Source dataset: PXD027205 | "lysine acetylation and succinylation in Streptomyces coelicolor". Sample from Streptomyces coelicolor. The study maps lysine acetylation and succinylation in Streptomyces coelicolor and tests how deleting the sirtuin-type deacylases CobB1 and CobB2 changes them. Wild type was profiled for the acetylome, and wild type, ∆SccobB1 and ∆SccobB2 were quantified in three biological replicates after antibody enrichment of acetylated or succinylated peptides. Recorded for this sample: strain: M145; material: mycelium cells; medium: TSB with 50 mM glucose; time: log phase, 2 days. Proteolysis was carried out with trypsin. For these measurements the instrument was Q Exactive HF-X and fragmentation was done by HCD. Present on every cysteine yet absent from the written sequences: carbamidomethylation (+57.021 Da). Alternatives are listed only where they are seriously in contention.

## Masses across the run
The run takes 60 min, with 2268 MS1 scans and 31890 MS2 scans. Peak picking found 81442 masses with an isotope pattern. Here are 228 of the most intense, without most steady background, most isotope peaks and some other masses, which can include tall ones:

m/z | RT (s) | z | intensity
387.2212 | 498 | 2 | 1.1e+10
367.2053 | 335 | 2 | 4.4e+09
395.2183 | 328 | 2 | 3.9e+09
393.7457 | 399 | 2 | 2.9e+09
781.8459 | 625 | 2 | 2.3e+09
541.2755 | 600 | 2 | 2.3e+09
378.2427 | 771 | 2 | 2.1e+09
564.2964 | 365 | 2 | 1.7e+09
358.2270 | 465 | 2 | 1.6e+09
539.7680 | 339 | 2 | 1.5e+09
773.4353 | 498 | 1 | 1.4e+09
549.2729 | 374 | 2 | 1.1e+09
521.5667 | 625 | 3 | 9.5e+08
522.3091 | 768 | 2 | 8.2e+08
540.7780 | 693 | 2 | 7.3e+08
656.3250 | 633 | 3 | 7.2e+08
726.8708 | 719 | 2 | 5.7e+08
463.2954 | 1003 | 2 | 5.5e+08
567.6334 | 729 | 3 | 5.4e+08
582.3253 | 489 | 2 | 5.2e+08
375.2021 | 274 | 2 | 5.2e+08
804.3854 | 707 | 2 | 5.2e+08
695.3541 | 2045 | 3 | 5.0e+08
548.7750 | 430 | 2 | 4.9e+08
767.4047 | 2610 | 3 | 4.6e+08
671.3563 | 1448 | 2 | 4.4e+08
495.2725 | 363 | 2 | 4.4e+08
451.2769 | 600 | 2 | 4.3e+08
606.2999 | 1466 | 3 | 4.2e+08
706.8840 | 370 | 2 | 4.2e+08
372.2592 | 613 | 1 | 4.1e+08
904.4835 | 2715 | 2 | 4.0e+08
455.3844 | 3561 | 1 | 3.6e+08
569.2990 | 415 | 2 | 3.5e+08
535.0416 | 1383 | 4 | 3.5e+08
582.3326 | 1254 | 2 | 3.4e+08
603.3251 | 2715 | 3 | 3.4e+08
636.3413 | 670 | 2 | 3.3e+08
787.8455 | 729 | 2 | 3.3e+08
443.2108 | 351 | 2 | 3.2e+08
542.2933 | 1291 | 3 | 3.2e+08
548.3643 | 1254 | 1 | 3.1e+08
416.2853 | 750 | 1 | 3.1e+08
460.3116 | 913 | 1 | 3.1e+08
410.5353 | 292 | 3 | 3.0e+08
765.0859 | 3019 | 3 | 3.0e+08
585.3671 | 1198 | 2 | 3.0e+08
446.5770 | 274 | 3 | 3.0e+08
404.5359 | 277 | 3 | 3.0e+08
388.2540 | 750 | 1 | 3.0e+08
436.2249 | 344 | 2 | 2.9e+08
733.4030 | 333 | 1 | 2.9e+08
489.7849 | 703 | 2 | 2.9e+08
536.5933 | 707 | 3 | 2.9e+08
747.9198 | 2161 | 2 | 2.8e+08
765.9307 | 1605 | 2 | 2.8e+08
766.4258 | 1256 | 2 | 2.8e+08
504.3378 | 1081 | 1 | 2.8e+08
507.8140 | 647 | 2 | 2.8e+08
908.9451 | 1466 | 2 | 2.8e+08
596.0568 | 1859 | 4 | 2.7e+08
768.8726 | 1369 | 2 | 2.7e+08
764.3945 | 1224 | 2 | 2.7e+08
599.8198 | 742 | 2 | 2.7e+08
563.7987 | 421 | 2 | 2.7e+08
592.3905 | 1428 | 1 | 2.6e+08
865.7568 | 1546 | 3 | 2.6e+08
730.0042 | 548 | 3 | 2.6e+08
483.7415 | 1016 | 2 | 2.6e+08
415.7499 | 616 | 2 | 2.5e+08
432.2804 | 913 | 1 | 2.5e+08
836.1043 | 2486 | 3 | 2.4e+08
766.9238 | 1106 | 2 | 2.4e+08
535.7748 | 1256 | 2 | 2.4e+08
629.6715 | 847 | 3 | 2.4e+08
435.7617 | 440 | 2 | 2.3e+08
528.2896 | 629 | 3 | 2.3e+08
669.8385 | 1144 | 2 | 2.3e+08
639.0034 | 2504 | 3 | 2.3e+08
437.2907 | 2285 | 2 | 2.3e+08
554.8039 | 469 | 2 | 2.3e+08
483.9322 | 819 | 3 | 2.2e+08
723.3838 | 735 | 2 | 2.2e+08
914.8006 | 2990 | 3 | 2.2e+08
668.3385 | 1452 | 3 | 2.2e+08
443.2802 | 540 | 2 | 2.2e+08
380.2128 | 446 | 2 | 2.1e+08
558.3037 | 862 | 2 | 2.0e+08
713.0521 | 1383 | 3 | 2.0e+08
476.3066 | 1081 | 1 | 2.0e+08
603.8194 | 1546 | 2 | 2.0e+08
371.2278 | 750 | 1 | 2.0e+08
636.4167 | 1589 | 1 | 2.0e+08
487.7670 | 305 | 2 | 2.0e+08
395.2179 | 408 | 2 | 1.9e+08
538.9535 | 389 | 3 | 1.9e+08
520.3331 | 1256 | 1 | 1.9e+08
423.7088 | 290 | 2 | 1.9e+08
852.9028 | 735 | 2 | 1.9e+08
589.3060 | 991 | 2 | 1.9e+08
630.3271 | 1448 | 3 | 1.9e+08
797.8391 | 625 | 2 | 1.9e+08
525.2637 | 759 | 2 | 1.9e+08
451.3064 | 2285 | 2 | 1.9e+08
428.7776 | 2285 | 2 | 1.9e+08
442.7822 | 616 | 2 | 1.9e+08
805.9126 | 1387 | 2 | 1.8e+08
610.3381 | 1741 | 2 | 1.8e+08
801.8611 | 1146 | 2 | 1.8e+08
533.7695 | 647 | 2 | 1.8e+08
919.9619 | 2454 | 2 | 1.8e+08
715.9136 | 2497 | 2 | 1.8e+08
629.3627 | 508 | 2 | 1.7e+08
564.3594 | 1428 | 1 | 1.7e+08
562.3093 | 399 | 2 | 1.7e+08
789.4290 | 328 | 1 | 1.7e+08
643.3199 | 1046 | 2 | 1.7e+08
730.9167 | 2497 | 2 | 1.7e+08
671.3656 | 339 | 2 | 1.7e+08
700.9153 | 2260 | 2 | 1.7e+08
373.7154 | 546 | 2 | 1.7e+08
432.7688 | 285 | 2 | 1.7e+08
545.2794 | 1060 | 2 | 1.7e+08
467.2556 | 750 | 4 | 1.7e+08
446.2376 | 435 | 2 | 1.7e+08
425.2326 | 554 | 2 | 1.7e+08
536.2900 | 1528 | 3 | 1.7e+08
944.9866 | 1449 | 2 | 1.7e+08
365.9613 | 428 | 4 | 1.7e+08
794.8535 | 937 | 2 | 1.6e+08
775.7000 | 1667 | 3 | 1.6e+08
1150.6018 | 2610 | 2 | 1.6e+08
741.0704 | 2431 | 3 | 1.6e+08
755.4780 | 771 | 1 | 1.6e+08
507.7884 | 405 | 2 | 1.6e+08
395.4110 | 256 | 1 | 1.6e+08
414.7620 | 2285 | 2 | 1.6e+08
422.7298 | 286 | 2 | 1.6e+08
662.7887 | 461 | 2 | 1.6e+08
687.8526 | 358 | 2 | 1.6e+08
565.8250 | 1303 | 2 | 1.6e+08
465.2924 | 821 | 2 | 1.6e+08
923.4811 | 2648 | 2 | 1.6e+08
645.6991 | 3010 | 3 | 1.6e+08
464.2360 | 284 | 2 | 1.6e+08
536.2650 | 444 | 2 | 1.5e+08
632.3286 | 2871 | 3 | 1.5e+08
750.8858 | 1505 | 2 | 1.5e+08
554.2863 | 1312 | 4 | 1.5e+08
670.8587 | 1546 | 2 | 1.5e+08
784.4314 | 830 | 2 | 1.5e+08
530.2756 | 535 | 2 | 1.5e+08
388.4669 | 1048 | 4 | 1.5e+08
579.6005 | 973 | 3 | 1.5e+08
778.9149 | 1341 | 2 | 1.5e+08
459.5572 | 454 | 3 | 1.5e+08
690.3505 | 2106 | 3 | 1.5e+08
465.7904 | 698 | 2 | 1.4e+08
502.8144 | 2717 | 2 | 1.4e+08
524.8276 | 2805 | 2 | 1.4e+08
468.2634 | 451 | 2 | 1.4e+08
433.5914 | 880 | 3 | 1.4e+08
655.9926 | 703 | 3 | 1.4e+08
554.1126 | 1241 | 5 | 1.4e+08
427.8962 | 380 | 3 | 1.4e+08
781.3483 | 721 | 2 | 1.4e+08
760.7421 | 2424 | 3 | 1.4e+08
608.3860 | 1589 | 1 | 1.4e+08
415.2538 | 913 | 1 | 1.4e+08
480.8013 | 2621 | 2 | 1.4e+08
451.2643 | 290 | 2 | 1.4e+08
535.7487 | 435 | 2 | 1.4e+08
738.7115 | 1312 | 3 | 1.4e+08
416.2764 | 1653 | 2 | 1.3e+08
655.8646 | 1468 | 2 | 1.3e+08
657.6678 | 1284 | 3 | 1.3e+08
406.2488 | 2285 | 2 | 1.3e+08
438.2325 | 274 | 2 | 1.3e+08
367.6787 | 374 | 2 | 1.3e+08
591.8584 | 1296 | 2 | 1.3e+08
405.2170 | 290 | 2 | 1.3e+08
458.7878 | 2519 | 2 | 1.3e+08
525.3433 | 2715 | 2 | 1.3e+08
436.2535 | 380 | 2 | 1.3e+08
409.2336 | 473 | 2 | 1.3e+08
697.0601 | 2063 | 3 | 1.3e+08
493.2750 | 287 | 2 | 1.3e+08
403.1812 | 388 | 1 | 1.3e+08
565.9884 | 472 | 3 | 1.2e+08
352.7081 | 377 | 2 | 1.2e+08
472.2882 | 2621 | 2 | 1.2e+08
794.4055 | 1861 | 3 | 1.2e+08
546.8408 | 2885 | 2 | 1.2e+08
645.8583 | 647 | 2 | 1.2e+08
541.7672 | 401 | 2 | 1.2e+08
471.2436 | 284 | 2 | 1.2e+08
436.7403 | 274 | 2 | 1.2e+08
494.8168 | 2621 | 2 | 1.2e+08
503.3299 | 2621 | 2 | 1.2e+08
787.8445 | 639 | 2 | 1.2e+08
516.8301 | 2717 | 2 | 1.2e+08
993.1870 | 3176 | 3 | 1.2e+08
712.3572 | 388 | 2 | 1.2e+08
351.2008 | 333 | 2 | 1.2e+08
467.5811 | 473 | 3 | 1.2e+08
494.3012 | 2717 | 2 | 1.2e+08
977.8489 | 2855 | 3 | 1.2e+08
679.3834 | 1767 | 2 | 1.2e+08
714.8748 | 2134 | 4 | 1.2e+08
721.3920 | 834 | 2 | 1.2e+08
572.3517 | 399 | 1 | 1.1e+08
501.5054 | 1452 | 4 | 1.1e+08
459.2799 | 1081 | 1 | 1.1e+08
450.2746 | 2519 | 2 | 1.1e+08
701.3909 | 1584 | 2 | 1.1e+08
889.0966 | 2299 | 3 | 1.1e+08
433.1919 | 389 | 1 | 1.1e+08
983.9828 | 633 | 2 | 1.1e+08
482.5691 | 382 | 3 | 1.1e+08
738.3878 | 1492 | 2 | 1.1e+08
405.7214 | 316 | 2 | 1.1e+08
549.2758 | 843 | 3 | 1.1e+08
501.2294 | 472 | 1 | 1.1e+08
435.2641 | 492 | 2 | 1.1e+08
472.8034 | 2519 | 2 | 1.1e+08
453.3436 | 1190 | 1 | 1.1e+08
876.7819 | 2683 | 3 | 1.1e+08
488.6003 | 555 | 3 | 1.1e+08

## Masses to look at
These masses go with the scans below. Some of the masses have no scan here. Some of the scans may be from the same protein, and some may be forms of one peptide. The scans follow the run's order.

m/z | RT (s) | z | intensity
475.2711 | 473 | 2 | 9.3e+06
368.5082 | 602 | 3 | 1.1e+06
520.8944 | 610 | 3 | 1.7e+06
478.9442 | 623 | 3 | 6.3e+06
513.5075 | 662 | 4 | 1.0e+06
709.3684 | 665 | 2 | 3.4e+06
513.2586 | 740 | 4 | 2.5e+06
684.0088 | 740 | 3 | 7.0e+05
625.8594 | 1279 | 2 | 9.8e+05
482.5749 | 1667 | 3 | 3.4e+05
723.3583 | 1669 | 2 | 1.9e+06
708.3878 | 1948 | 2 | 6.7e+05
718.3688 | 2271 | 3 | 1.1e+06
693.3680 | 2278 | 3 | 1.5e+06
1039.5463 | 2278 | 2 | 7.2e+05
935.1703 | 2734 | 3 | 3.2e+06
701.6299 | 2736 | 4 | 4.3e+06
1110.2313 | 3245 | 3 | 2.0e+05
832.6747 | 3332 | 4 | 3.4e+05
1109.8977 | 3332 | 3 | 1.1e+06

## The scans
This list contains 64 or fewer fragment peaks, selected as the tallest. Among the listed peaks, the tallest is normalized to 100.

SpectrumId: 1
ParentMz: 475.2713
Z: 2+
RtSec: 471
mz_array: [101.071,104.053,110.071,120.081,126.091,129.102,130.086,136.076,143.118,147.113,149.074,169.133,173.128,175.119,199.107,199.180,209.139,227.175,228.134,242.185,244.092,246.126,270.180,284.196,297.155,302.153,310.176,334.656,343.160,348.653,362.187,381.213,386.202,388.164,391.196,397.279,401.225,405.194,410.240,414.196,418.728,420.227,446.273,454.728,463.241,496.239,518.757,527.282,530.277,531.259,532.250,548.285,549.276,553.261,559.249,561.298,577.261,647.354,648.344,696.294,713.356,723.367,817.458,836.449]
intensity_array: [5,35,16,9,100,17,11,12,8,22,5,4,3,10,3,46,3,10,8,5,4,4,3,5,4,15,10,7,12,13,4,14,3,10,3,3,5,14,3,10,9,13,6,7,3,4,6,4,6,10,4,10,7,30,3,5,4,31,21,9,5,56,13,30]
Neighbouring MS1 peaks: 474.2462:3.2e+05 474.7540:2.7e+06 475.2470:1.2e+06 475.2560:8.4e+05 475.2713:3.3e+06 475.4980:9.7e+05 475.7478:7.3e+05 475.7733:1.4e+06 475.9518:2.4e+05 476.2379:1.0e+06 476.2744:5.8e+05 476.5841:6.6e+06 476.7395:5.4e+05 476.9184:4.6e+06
Putative peptide: ILK(ac)GDAYK (very strong)
What each peak is: imm. K(ac)-NH3 126.091; y6+ 723.367; a2+ 199.180; y5+ 553.261; y7+ 836.449; y1+ 147.113; y1-H2O+ 129.102; y3+ 381.213; imm. Y 136.076; internal K(ac)GD 343.160; y1-NH3+ 130.086; y2+ 310.176; b2+ 227.175; internal K(ac)GDA 414.196; y7++ 418.728; imm. K(ac) 143.118; internal GDA 244.092; y6++ 362.187; y4+ 496.239; b3+ 397.279

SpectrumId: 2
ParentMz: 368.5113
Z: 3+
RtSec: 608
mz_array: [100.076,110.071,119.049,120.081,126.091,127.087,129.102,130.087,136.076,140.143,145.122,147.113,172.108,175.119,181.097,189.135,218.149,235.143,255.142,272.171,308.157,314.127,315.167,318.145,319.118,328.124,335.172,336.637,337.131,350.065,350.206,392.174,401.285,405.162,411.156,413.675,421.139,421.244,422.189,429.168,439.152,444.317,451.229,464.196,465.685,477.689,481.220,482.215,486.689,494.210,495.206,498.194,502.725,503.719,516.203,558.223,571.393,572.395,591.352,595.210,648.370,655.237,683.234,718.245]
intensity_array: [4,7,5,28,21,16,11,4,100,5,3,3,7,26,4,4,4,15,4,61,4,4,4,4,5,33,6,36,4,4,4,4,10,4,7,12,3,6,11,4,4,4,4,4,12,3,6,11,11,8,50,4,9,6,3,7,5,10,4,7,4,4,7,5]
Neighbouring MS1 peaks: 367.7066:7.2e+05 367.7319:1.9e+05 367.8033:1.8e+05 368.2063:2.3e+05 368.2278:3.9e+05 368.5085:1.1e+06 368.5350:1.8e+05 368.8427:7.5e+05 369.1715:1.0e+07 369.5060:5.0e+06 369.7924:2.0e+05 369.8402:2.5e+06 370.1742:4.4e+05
Putative peptide: no peptide assigned

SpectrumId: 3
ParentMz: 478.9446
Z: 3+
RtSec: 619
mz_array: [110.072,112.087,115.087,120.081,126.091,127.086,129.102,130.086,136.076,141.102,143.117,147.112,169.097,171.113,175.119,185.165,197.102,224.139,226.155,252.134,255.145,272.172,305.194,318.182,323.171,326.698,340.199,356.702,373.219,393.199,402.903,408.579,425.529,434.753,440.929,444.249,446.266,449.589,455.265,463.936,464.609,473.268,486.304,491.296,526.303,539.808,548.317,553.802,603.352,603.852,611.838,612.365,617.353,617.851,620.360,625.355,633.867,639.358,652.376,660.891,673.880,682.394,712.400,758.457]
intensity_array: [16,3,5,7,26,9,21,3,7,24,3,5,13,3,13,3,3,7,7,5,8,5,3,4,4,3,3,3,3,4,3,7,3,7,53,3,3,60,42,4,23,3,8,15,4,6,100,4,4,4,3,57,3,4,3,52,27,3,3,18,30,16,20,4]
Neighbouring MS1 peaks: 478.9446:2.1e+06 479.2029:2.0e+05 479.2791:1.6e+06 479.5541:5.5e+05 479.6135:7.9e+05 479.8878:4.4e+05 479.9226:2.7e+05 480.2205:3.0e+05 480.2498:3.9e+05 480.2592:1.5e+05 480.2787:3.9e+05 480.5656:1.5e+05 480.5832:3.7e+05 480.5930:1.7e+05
Putative peptide: APK(carb)NLRPELTPR (strong)
What each peak is: y9++ 548.317; y10-NH3++ 625.355; y11+++ 455.265; y11-NH3++ 673.880; y10++ 633.867; a2+ 141.102; y6+ 712.400; y11++ 682.394; y8++ 491.296; b2+ 169.097; y1+ 175.119; y4+ 486.304; y2-NH3+ 255.145; y7++ 434.753; y9-NH3++ 539.808; y2+ 272.172; b3-NH3+ 323.171; y6++ 356.702; precursor-NH3+++ 473.268; b3+ 340.199; imm. R-NH3 112.087; y3+ 373.219

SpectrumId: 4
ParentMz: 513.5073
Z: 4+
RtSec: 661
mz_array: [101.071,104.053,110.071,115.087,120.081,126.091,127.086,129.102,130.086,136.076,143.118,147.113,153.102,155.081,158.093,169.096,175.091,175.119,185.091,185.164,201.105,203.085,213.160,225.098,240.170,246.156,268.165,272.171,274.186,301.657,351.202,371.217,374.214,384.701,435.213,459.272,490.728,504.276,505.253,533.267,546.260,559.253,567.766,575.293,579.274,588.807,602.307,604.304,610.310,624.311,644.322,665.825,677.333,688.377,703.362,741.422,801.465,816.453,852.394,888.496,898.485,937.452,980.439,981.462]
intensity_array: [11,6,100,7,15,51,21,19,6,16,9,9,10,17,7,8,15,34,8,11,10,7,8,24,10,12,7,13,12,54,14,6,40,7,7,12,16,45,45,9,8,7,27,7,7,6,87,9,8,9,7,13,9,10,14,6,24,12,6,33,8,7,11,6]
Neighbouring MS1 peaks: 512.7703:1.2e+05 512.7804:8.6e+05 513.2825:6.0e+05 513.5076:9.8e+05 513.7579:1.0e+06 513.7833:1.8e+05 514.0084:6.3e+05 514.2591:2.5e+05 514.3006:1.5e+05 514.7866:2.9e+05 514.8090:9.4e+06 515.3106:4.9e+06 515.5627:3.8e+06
Putative peptide: AMFHGK(carb)HQPGITTPMQAR (moderate); or (carb)-AMFHGKHQPGITTPMQAR (very weak)
The fragments leave the site open.
What each peak is (first sequence): imm. H 110.071; y5+ 602.307; y5++ 301.657; y4+ 505.253; y3+ 374.214; y1+ 175.119; b10++ 567.766; internal PG-CO 127.086; internal PG 155.081; b8++ 490.728; imm. F 120.081; a2+ 175.091; y6+ 703.362; b12-H2O++ 665.825; y2+ 246.156; b8+ 980.439; imm. Q 101.071; b11++ 624.311; y1-NH3+ 158.093; internal PGI 268.165; b2+ 203.085; b10-NH3++ 559.253; b7+ 852.394; imm. M 104.053

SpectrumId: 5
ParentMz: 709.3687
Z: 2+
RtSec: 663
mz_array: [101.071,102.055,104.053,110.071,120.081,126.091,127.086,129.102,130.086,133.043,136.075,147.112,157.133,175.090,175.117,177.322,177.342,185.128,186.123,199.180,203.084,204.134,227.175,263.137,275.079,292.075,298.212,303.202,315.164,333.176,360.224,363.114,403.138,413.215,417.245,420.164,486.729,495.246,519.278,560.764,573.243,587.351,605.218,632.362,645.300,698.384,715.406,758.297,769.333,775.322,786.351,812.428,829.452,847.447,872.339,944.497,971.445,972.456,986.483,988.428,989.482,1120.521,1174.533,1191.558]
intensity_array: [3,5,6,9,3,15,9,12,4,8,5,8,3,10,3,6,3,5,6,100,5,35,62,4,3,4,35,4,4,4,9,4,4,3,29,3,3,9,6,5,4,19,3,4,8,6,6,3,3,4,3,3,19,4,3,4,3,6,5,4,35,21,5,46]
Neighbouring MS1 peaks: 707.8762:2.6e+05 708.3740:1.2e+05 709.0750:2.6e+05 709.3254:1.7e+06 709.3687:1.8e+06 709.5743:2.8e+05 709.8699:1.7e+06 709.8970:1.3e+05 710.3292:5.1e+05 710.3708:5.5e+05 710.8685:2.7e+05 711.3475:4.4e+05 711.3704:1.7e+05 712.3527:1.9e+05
Putative peptide: IIAMCNQK(ac)GGVGK (very strong)
What each peak is: a2+ 199.180; b2+ 227.175; y11+ 1191.558; y2+ 204.134; y9+ 989.482; b3+ 298.212; y5+ 417.245; y10+ 1120.521; y8+ 829.452; y6+ 587.351; imm. K(ac)-NH3 126.091; y1-H2O+ 129.102; internal AM-CO 175.090; y9++ 495.246; y4+ 360.224; imm. C(cam) 133.043; y1+ 147.112; y2-H2O+ 186.123; imm. M 104.053; y9-NH3+ 972.456; y7+ 715.406; y7-NH3+ 698.384; y11-NH3+ 1174.533; internal IA 185.128; internal AM 203.084; y10++ 560.764; internal CNQ 403.138; internal MC 292.075; internal CNQK(ac) 573.243; y3+ 303.202; y1-NH3+ 130.086; internal AMC 363.114; y9-NH3++ 486.729; y8-NH3+ 812.428; internal IA-CO 157.133; internal CN 275.079; internal NQK(ac) 413.215; imm. Q 101.071

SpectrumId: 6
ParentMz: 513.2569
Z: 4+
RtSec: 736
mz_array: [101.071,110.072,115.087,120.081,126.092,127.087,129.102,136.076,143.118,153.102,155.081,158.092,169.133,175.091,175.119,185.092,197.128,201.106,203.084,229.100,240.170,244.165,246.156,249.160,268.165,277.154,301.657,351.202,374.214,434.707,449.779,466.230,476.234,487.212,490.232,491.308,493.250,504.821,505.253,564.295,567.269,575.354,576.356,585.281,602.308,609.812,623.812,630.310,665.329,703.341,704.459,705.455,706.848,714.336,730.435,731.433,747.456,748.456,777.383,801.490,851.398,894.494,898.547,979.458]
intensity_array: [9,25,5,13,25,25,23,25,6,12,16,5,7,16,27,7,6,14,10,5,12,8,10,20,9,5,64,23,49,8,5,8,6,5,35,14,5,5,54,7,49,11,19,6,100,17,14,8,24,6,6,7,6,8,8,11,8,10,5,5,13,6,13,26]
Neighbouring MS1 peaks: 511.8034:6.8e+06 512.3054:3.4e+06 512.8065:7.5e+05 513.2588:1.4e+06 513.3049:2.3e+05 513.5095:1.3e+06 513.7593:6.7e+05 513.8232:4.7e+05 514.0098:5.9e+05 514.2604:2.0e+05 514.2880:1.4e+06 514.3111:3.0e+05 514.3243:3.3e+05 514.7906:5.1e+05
Putative peptide: AMFHGK(ac)HQPGITTPMQAR (very strong)
What each peak is: y5+ 602.308; y5++ 301.657; y4+ 505.253; b10++ 567.269; y3+ 374.214; b8++ 490.232; y1+ 175.119; b8+ 979.458; internal PG-CO 127.087; imm. H 110.072; imm. K(ac)-NH3 126.092; b12-H2O++ 665.329; internal PG 155.081; a2+ 175.091; b11++ 623.812; internal PM-CO 201.106; imm. F 120.081; b7+ 851.398; y2+ 246.156; b2+ 203.084; internal PGI 268.165; imm. Q 101.071; b6+ 714.336; y5-NH3+ 585.281; imm. K(ac) 143.118; internal GK(ac)HQ 493.250; internal PM 229.100; y1-NH3+ 158.092; b4+ 487.212

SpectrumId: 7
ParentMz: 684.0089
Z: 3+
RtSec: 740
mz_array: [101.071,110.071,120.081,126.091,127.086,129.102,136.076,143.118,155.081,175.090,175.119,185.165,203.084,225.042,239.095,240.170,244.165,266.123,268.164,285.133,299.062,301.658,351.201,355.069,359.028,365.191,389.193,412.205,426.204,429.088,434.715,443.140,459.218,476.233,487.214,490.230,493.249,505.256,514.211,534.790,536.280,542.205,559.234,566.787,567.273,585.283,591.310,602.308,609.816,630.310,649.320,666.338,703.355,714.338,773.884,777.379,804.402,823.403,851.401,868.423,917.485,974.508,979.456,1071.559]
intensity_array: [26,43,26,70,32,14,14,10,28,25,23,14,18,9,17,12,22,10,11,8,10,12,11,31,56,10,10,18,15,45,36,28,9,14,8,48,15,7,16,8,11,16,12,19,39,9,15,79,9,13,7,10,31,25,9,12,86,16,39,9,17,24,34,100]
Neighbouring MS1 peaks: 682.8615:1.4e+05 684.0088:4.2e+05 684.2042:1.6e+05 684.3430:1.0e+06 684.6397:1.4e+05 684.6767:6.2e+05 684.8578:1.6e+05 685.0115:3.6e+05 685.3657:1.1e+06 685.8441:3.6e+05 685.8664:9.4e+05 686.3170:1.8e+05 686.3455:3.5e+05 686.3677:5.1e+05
The same neutral mass as scan 6, in a different charge state and at about the same time. The peaks in common include scan 6's b7+, b8+, b8++, b10++, y1+, y4+, y5+ and y5++.
Putative peptide: AMFHGK(ac)HQPGITTPMQAR (very strong)
What each peak is: y10+ 1071.559; y7+ 804.402; y5+ 602.308; imm. K(ac)-NH3 126.091; b8++ 490.230; imm. H 110.071; b10++ 567.273; b7+ 851.401; b8+ 979.456; internal PG-CO 127.086; y6+ 703.355; internal PG 155.081; imm. Q 101.071; imm. F 120.081; b6+ 714.338; a2+ 175.090; y9+ 974.508; y1+ 175.119; b2+ 203.084; y8+ 917.485; a7+ 823.403; y11-H2O++ 591.310; b7++ 426.204; internal GK(ac)HQ 493.249; y5++ 301.658; y10++ 536.280; internal PGI 268.164; internal HGK(ac) 365.191; internal HQ 266.123; imm. K(ac) 143.118; a4+ 459.218; y5-NH3+ 585.283; y14-NH3++ 773.884; internal FH 285.133; b4+ 487.214; y4+ 505.256

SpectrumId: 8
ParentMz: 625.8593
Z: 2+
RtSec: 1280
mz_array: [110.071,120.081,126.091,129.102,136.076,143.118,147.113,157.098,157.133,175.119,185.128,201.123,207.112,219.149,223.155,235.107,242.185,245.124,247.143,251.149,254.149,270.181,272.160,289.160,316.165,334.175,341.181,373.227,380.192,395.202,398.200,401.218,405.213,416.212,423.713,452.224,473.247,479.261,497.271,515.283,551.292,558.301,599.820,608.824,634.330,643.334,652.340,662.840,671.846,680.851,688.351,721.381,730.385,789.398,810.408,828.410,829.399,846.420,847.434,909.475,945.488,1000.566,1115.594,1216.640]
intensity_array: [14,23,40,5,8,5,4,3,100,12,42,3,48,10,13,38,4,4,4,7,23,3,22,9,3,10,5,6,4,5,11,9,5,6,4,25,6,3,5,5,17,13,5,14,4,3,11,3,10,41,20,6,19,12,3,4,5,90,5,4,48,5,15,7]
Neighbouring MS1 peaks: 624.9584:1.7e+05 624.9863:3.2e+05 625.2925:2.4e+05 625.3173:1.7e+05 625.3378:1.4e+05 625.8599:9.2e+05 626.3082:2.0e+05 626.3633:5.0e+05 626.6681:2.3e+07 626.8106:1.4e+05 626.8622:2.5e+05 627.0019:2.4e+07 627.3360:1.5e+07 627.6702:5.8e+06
Putative peptide: HIVAQVIDDIK (weak)
What each peak is: imm. H 110.071; a2+ 223.155; b2+ 251.149; y9+ 1000.566; y1-H2O+ 129.102; y2-H2O+ 242.185; y1+ 147.113

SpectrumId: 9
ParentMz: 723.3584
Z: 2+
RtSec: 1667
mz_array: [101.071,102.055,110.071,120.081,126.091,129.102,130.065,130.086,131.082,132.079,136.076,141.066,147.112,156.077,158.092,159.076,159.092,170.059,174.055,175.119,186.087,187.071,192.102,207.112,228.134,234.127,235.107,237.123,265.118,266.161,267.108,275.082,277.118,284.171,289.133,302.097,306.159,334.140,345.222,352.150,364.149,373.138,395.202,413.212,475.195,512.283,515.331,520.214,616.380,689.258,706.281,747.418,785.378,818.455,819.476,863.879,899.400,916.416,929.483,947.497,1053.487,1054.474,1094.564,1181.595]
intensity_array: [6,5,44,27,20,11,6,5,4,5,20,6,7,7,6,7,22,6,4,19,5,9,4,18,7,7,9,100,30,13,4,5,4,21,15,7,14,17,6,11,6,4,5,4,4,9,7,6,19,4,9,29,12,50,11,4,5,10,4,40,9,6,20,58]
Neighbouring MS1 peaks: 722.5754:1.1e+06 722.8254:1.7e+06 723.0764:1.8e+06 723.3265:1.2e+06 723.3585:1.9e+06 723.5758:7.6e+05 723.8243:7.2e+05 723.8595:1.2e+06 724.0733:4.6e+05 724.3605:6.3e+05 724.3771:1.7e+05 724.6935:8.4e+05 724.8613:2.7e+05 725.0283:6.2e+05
Putative peptide: TYSFEAMTK(ac)AVR (very strong)
What each peak is: a2+ 237.123; y10+ 1181.595; y7+ 818.455; y8+ 947.497; b2+ 265.118; y6+ 747.418; imm. F 120.081; imm. Y 136.076; imm. K(ac)-NH3 126.091; y9+ 1094.564; y5+ 616.380; y1+ 175.119; internal SF-CO 207.112; b3-H2O+ 334.140; b3+ 352.150; internal SF 235.107; y4+ 515.331; y3+ 345.222; y1-NH3+ 158.092; internal SFE 364.149; imm. E 102.055; internal FE 277.118; y8-H2O+ 929.483

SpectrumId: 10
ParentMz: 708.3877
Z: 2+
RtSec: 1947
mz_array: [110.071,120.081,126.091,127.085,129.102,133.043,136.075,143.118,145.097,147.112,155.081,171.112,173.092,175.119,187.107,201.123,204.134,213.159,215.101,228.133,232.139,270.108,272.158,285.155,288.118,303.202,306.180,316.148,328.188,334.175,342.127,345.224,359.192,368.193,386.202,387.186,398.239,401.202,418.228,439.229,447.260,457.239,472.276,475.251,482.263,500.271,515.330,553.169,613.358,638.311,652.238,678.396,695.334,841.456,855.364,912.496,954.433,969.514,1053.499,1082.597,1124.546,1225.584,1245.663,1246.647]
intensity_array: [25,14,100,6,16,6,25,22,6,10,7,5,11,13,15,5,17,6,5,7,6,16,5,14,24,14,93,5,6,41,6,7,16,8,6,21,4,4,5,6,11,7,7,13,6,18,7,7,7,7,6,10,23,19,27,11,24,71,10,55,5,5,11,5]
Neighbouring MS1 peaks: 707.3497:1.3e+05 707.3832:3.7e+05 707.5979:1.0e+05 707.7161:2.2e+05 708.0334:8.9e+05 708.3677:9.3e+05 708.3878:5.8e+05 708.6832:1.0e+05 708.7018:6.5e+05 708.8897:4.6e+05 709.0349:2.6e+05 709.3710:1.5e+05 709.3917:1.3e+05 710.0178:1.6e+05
Putative peptide: K(ac)YIGAYYAVLGR (very strong)
What each peak is: imm. K(ac)-NH3 126.091; a2+ 306.180; y9+ 969.514; y10+ 1082.597; b2+ 334.175; imm. Y 136.075; a1+ 143.118; y7+ 841.456; y1+ 175.119; y8+ 912.496; b3+ 447.260; y11+ 1245.663; y6+ 678.396; y3+ 345.224; y5+ 515.330; internal VL 213.159; y2+ 232.139; internal IG 171.112

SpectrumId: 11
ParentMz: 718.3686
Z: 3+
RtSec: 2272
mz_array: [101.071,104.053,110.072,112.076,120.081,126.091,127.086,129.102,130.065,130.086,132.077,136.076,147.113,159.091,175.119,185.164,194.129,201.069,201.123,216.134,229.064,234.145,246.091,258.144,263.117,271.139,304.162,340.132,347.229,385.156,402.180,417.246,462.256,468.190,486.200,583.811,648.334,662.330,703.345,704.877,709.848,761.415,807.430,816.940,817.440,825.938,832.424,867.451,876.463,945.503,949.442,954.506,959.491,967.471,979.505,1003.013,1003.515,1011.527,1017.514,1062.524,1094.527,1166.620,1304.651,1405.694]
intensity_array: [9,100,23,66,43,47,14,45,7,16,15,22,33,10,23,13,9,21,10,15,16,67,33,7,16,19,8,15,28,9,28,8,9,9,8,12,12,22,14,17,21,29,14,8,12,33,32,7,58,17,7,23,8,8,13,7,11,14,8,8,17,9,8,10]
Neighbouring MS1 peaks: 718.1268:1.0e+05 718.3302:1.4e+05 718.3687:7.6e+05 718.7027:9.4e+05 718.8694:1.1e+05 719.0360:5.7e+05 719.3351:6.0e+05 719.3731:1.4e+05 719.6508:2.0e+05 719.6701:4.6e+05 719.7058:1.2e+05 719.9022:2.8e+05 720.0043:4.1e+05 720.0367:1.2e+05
Putative peptide: unassigned

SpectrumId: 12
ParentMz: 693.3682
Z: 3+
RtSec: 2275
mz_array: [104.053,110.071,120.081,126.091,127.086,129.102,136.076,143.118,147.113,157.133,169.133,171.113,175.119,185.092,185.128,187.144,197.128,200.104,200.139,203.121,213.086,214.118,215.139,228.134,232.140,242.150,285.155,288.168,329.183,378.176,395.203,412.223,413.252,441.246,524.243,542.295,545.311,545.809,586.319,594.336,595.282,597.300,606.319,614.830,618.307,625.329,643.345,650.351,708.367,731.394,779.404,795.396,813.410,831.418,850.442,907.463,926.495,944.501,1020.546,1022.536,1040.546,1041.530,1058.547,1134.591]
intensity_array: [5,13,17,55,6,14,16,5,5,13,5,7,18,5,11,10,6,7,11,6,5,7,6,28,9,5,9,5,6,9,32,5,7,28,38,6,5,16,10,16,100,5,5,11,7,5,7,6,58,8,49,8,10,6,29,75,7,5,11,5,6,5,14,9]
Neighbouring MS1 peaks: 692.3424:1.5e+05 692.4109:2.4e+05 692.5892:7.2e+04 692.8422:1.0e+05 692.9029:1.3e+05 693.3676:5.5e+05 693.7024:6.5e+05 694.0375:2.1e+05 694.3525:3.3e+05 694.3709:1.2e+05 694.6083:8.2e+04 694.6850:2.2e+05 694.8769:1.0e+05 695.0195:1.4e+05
Putative peptide: GGVGK(ac)TTSTINLGAALAEYGR (very strong)
What each peak is: y5+ 595.282; y9+ 907.463; y6+ 708.367; imm. K(ac)-NH3 126.091; y7+ 779.404; y4+ 524.243; y3+ 395.203; y8+ 850.442; internal GK(ac) 228.134; b5+ 441.246; y1+ 175.119; imm. Y 136.076; b11+ 1058.547; internal AL-CO 157.133; b13++ 614.830; internal AL 185.128; y10+ 1020.546; internal GK(ac)-CO 200.139; internal TI-CO 187.144; b12++ 586.319; b9-H2O+ 813.410; y2+ 232.140; y3-NH3+ 378.176; internal NLG 285.155; y11+ 1134.591; internal LG 171.113; b10-H2O+ 926.495; internal GAA 200.104; b3+ 214.118; b7+ 643.345; a5+ 413.252; b6+ 542.295; internal TI-H2O 197.128; b9+ 831.418; b11-H2O+ 1040.546; b14++ 650.351; internal GK(ac)T 329.183; internal TI 215.139; imm. K(ac) 143.118; internal LGA 242.150; b11-NH3+ 1041.530; b10+ 944.501; b13-NH3++ 606.319; b7-H2O+ 625.329

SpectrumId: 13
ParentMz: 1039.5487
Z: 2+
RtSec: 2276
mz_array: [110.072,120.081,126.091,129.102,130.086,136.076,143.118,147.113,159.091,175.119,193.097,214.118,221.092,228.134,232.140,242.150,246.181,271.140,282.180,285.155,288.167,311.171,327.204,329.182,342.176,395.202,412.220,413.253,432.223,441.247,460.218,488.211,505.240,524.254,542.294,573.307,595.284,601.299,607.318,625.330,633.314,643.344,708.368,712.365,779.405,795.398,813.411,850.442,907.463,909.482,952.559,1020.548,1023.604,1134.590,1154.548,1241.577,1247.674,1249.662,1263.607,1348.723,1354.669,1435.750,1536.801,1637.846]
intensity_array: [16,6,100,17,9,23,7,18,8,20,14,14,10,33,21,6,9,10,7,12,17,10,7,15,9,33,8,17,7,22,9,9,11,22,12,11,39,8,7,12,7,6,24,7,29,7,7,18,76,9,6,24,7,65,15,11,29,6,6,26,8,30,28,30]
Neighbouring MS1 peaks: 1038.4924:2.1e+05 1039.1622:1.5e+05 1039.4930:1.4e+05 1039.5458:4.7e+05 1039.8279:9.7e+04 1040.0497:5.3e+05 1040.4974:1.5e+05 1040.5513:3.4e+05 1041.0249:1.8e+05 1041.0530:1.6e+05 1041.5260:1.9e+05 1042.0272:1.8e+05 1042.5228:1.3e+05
Same neutral mass as scan 12, in a different charge state and at about the same time. Shared peaks include scan 12's y3+, y5+, y6+, y7+, y8+, y9+, y10+ and y11+.
Putative peptide: GGVGK(ac)TTSTINLGAALAEYGR (very strong)
What each peak is: imm. K(ac)-NH3 126.091; y9+ 907.463; y11+ 1134.590; y5+ 595.284; y3+ 395.202; internal GK(ac) 228.134; y16+ 1637.846; y14+ 1435.750; y7+ 779.405; y12+ 1247.674; y15+ 1536.801; y13+ 1348.723; y6+ 708.368; y10+ 1020.548; imm. Y 136.076; b5+ 441.247; y2+ 232.140; y1+ 175.119; y8+ 850.442; a5+ 413.253; internal GK(ac)T 329.182; b3+ 214.118; internal YG-CO 193.097; b7-H2O+ 625.330; internal NLG 285.155; b6+ 542.294; b4+ 271.140; internal GK(ac)T-H2O 311.171; internal YG 221.092; b8-H2O+ 712.365; imm. K(ac) 143.118; b9-H2O+ 813.411; internal VGK(ac) 327.204; b7+ 643.344; internal LGA 242.150

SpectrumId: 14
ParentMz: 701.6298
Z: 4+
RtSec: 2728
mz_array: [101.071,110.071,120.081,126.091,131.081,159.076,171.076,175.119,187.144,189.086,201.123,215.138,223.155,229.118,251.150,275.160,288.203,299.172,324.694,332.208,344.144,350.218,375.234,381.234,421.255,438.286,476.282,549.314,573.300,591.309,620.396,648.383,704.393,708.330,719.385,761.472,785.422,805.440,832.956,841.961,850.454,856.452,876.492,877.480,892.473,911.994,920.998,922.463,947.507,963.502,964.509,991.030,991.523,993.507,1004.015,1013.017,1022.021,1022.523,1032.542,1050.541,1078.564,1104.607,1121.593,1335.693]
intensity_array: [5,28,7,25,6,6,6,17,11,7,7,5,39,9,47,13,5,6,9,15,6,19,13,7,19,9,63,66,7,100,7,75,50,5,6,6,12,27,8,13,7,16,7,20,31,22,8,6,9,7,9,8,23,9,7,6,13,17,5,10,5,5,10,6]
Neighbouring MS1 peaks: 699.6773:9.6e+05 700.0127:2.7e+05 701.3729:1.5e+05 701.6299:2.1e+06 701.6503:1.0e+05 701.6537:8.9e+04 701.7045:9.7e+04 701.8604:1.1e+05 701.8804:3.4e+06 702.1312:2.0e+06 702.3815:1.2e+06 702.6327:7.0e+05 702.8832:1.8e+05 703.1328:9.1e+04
Putative peptide: HIVAQVIDDIK(ac)GHTLASASTLDTSIR (very strong)
What each peak is: y5+ 591.309; b6+ 648.383; b5+ 549.314; y4+ 476.282; y6+ 704.393; b2+ 251.150; a2+ 223.155; y8+ 892.473; imm. H 110.071; y7+ 805.440; imm. K(ac)-NH3 126.091; b9+ 991.523; b17-H2O++ 911.994; b16++ 877.480; b4+ 421.255; b3+ 350.218; y19++ iso1 1022.523; y1+ 175.119; b3-H2O+ 332.208; b15++ 841.961; b5++ 275.160; y3+ 375.234; y19++ 1022.021; b14++ 785.422; internal TL-CO 187.144; y10+ 1050.541; b18-H2O++ 947.507; y18++ 964.509; internal ID 229.118; b6++ 324.694; b15-H2O++ 832.956; b17++ 920.998; b19-H2O++ 991.030; y9+ 963.502; y16++ 850.454; internal SI 201.123; internal ST 189.086; b7++ 381.234; y5-H2O+ 573.300; b8+ 876.492; internal ST-H2O 171.076; b7+ 761.472; y19-H2O++ 1013.017; internal AS-CO 131.081; internal AS 159.076; internal IDD 344.144; internal VAQ 299.172; b10+ 1104.607; y2+ 288.203; internal TL 215.138; y20++ 1078.564; imm. Q 101.071

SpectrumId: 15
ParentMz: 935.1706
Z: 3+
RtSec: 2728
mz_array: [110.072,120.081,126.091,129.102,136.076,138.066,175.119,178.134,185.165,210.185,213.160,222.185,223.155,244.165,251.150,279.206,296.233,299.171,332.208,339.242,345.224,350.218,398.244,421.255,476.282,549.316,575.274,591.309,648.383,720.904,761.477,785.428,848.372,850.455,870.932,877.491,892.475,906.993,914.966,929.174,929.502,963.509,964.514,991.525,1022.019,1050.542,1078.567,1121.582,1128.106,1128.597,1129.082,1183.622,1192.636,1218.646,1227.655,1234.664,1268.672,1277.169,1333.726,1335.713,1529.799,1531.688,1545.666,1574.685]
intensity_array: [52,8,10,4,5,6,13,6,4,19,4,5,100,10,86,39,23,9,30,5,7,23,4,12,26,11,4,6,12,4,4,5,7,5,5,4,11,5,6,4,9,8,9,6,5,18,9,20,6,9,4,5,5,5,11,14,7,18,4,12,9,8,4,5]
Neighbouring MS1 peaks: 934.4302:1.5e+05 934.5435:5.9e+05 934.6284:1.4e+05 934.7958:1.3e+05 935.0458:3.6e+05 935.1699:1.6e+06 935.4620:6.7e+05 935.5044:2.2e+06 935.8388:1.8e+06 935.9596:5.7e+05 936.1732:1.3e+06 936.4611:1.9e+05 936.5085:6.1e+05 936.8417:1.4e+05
The same neutral mass as scan 14, in a different charge state and at about the same time. The peaks in common include scan 14's y5+, y8+, y9+, y10+, y16++, y18++, y19++ and y20++.
Putative peptide: HIVAQVIDDIK(ac)GHTLASASTLDTSIR (very strong)
What each peak is: a2+ 223.155; b2+ 251.150; imm. H 110.072; b3-H2O+ 332.208; y4+ 476.282; b3+ 350.218; y11+ 1121.582; y24++ 1277.169; y10+ 1050.542; y12+ 1234.664; y1+ 175.119; y13+ 1335.713; b4+ 421.255; b6+ 648.383; y8+ 892.475; b5+ 549.316; y23++ 1227.655; imm. K(ac)-NH3 126.091; internal VAQ 299.171; precursor-NH3+++ 929.502; y15+ 1529.799; y18++ 964.514; y20++ 1078.567; y9+ 963.509; y24-NH3++ 1268.672; b9+ 991.525; y21++ 1128.106; y5+ 591.309; y17++ 906.993; y22-NH3++ 1183.622; y19++ 1022.019; b14++ 785.428; y16++ 850.455; y23-H2O++ 1218.646; internal IV 213.160; precursor-H2O+++ 929.174; b16++ 877.491; b7+ 761.477; y25++ 1333.726; internal IV-CO 185.165

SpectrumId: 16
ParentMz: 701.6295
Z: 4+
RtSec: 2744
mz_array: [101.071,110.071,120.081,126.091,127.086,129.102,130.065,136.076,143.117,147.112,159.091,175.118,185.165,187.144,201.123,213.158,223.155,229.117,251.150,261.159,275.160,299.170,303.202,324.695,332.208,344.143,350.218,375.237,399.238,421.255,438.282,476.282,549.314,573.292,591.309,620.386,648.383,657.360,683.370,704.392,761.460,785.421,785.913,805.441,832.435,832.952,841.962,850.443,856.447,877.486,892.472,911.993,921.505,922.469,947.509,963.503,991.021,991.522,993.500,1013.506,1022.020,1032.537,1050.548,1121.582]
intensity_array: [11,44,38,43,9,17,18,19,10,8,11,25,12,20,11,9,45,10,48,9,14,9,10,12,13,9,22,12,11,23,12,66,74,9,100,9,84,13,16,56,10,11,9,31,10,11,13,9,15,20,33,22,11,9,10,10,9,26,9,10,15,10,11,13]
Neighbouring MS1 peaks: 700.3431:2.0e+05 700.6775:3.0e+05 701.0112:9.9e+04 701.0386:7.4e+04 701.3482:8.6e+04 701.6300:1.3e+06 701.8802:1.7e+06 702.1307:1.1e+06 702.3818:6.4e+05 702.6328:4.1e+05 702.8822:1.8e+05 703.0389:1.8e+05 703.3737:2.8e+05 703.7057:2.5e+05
Same neutral mass as scan 15, in a different charge state and at about the same time. Shared peaks include that scan's y1+, y4+, y5+, y8+, y9+, y10+, y11+ and y19++.
Putative peptide: HIVAQVIDDIK(ac)GHTLASASTLDTSIR (very strong)
What each peak is: y5+ 591.309; b6+ 648.383; b5+ 549.314; y4+ 476.282; y6+ 704.392; b2+ 251.150; a2+ 223.155; imm. H 110.071; imm. K(ac)-NH3 126.091; y8+ 892.472; y7+ 805.441; b9+ 991.522; y1+ 175.118; b4+ 421.255; b17-H2O++ 911.993; b3+ 350.218; b16++ 877.486; y19++ 1022.020; b5++ 275.160; b3-H2O+ 332.208; b15++ 841.962; b12-H2O++ 657.360; y11+ 1121.582; b6++ 324.695; internal IV-CO 185.165; y3+ 375.237; b15-H2O++ 832.952; internal SI 201.123; b14++ 785.421; y10+ 1050.548; imm. Q 101.071; b18-H2O++ 947.509; b7+ 761.460; y19-NH3++ 1013.506; internal ID 229.117; imm. K(ac) 143.117; y10-H2O+ 1032.537; y9+ 963.503; internal IDD 344.143; internal VAQ 299.170; b19-H2O++ 991.021; a6+ 620.386; internal IV 213.158

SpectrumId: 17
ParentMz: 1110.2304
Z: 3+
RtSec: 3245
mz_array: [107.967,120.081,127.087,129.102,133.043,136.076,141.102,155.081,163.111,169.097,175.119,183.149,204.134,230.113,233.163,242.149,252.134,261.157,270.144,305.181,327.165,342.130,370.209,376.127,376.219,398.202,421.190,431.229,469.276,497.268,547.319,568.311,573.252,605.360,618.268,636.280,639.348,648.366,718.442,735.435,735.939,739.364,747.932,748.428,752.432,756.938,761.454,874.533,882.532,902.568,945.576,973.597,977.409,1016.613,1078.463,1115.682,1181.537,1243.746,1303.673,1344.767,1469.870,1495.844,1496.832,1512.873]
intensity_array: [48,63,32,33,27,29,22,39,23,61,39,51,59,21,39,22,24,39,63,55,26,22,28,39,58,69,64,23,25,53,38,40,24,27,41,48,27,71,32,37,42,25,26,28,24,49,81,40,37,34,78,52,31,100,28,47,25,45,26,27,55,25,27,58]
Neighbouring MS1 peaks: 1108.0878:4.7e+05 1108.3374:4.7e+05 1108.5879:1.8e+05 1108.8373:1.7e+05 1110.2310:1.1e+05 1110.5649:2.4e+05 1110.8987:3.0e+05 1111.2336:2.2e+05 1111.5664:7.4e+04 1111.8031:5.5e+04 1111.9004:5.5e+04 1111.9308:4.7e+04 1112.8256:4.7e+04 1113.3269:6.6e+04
Putative peptide: FICTNPDETGPSTEGPLPATGAVAALITK(carb)ATGK (strong)
What each peak is: y10+ 1016.613; y7+ 761.454; y9+ 945.576; y6+ 648.366; internal PATGA 398.202; b3+ 421.190; internal PAT 270.144; imm. F 120.081; internal PA 169.097; y2+ 204.134; y16+ 1512.873; y4+ 376.219; y3+ 305.181; internal PATGAV 497.268; y16++ 756.938; b5+ 636.280; y11+ 1115.682; y13+ 1243.746; b5-H2O+ 618.268; y8+ 874.533; internal GP 155.081; b2+ 261.157; a2+ 233.163; internal CTN 376.127; y5+ 547.319; y1-H2O+ 129.102; internal GP-CO 127.087; b8+ 977.409; y16-NH3++ 748.428; b9+ 1078.463; y14+ 1344.767; imm. C(cam) 133.043; y16-H2O++ 747.932; internal PATG 327.165; y16-NH3+ 1495.844; internal PAT-H2O 252.134; internal PA-CO 141.102; internal PDE 342.130; internal AVA 242.149; internal ATG 230.113

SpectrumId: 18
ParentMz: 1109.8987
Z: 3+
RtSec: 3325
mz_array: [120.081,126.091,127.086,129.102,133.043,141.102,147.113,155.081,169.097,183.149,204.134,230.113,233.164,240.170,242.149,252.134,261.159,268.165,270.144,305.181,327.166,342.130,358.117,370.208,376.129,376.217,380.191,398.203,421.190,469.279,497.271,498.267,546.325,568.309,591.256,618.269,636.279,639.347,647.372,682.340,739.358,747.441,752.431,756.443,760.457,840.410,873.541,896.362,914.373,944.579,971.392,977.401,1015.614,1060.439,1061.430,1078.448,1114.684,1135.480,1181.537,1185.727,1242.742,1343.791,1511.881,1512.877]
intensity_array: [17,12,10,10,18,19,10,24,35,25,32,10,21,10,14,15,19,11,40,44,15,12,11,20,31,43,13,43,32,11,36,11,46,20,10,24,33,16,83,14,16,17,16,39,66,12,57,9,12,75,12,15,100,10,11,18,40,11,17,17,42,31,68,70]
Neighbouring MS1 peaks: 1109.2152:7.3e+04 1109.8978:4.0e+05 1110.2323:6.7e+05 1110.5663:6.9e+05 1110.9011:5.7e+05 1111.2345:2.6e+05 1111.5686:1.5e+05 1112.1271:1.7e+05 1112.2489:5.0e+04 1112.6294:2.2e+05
Compared with scan 17, this peptide measures about 1.00 Da lighter. Recurring here: scan 17's b2+, b3+, b5+, b8+, b9+, y2+, y3+ and y4+. Moved by the same mass: that scan's y5+ to 546.325, y6+ to 647.372, y7+ to 760.457, y8+ to 873.541, y9+ to 944.579.
Putative peptide: FICTNPDETGPSTEGPLPATGAVAALITK(ac)ATGK (very strong)
What each peak is: y10+ 1015.614; y6+ 647.372; y9+ 944.579; y16+ iso1 1512.877; y16+ 1511.881; y7+ 760.457; y8+ 873.541; y5+ 546.325; y3+ 305.181; y4+ 376.217; internal PATGA 398.203; y13+ 1242.742; internal PAT 270.144; y11+ 1114.684; y16++ 756.443; internal PATGAV 497.271; internal PA 169.097; b5+ 636.279; b3+ 421.190; y2+ 204.134; y14+ 1343.791; internal CTN 376.129; internal GP 155.081; b5-H2O+ 618.269; a2+ 233.164; b2+ 261.159; internal PA-CO 141.102; imm. C(cam) 133.043; b9+ 1078.448; y16-H2O++ 747.441; y12+ 1185.727; imm. F 120.081; b8+ 977.401; internal PAT-H2O 252.134; internal PATG 327.166; internal K(ac)A 242.149; imm. K(ac)-NH3 126.091; internal PDE 342.130; internal CTN-H2O 358.117; b9-NH3+ 1061.430; b10+ 1135.480; internal GPL 268.165; b9-H2O+ 1060.439; y1+ 147.113; internal ATG 230.113; y1-H2O+ 129.102; internal GP-CO 127.086

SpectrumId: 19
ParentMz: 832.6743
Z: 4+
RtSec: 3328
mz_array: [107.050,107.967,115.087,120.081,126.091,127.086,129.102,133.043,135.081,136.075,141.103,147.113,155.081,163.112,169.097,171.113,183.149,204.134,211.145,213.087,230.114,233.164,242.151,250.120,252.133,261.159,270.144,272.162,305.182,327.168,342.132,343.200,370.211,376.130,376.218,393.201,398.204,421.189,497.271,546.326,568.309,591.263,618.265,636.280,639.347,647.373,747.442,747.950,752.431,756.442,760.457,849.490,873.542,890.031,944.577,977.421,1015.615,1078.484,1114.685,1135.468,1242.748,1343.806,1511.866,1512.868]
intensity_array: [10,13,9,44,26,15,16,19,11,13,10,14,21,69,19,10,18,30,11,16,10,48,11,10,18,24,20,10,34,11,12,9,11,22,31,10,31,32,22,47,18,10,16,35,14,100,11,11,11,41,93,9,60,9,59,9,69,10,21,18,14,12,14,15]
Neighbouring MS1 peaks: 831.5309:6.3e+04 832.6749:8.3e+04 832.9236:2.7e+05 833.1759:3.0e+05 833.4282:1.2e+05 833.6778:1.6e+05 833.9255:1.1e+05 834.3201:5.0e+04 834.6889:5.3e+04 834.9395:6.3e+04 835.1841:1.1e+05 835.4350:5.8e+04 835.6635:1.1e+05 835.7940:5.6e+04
The same neutral mass as scan 18, at another charge and at about the same time. Recurring here: scan 18's y7+, y8+, y9+, y10+, y11+, y13+, y16+ and y16++.
Putative peptide: FICTNPDETGPSTEGPLPATGAVAALITK(ac)ATGK (very strong)
What each peak is: y6+ 647.373; y7+ 760.457; y10+ 1015.615; y8+ 873.542; y9+ 944.577; a2+ 233.164; y5+ 546.326; imm. F 120.081; y16++ 756.442; b5+ 636.280; y3+ 305.182; b3+ 421.189; internal PATGA 398.204; y4+ 376.218; y2+ 204.134; imm. K(ac)-NH3 126.091; b2+ 261.159; internal PATGAV 497.271; internal CTN 376.130; internal GP 155.081; y11+ 1114.685; internal PAT 270.144; imm. C(cam) 133.043; internal PA 169.097; internal PL-CO 183.149; internal PAT-H2O 252.133; b10+ 1135.468; b5-H2O+ 618.265; y1-H2O+ 129.102; internal PD 213.087; y16+ iso1 1512.868; internal GP-CO 127.086; y16+ 1511.866; y13+ 1242.748; y1+ 147.113; internal PDE 342.132; internal PL 211.145; internal PATG 327.168; y16-H2O++ iso1 747.950; y16-H2O++ 747.442; internal K(ac)A 242.151; internal TK(ac) 272.162; a3+ 393.201; internal ATG 230.114; internal AV 171.113; internal PA-CO 141.103; internal TK(ac)A 343.200; y19++ 890.031

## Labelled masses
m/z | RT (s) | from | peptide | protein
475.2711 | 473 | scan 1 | ILK(ac)GDAYK | rplR
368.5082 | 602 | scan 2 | not assigned | -
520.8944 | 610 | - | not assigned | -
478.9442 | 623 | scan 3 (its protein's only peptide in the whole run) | APK(carb)NLRPELTPR | redZ (rests on one peptide)
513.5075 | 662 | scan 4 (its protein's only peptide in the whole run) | AMFHGK(carb)HQPGITTPMQAR (site uncertain) | Deferrochelatase (Q9ZBW9) (rests on one peptide)
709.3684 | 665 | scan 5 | IIAMCNQK(ac)GGVGK | Partitioning or sporulation protein (Q9S228)
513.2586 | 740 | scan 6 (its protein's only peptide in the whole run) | AMFHGK(ac)HQPGITTPMQAR | Deferrochelatase (Q9ZBW9) (rests on one peptide)
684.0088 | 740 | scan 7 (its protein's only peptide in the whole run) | AMFHGK(ac)HQPGITTPMQAR | Deferrochelatase (Q9ZBW9) (rests on one peptide)
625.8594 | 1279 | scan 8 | HIVAQVIDDIK (only a guess) | rplR, if the peptide is right
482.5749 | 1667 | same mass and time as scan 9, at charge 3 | TYSFEAMTK(ac)AVR | nagD
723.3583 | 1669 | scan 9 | TYSFEAMTK(ac)AVR | nagD
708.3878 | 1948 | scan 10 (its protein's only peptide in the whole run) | K(ac)YIGAYYAVLGR | ackA (rests on one peptide)
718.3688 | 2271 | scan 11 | not assigned | -
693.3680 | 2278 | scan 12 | GGVGK(ac)TTSTINLGAALAEYGR | Partitioning or sporulation protein (Q9S228)
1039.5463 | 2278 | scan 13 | GGVGK(ac)TTSTINLGAALAEYGR | Partitioning or sporulation protein (Q9S228)
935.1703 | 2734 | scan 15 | HIVAQVIDDIK(ac)GHTLASASTLDTSIR | rplR
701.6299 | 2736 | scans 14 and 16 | HIVAQVIDDIK(ac)GHTLASASTLDTSIR | rplR
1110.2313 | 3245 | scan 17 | FICTNPDETGPSTEGPLPATGAVAALITK(carb)ATGK | nagD
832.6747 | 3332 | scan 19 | FICTNPDETGPSTEGPLPATGAVAALITK(ac)ATGK | nagD
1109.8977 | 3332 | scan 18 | FICTNPDETGPSTEGPLPATGAVAALITK(ac)ATGK | nagD

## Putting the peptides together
- Scans 1, 14, 15 and 16: 2 peptides of Large ribosomal subunit protein uL18 (rplR, P46788). These scans cover residues 7-14 and 46-71 of its 127 residues. Scan 8 may belong here too.
- Scans 5, 12 and 13: 2 peptides of Partitioning or sporulation protein (SCO1772, Q9S228). These scans cover residues 87-115 of its 340 residues.
- Scans 9, 17, 18 and 19: 2 peptides of N-acetylglucosamine-6-phosphate deacetylase (nagD, Q9RDA8). These scans cover residues 126-137 and 145-177 of its 259 residues.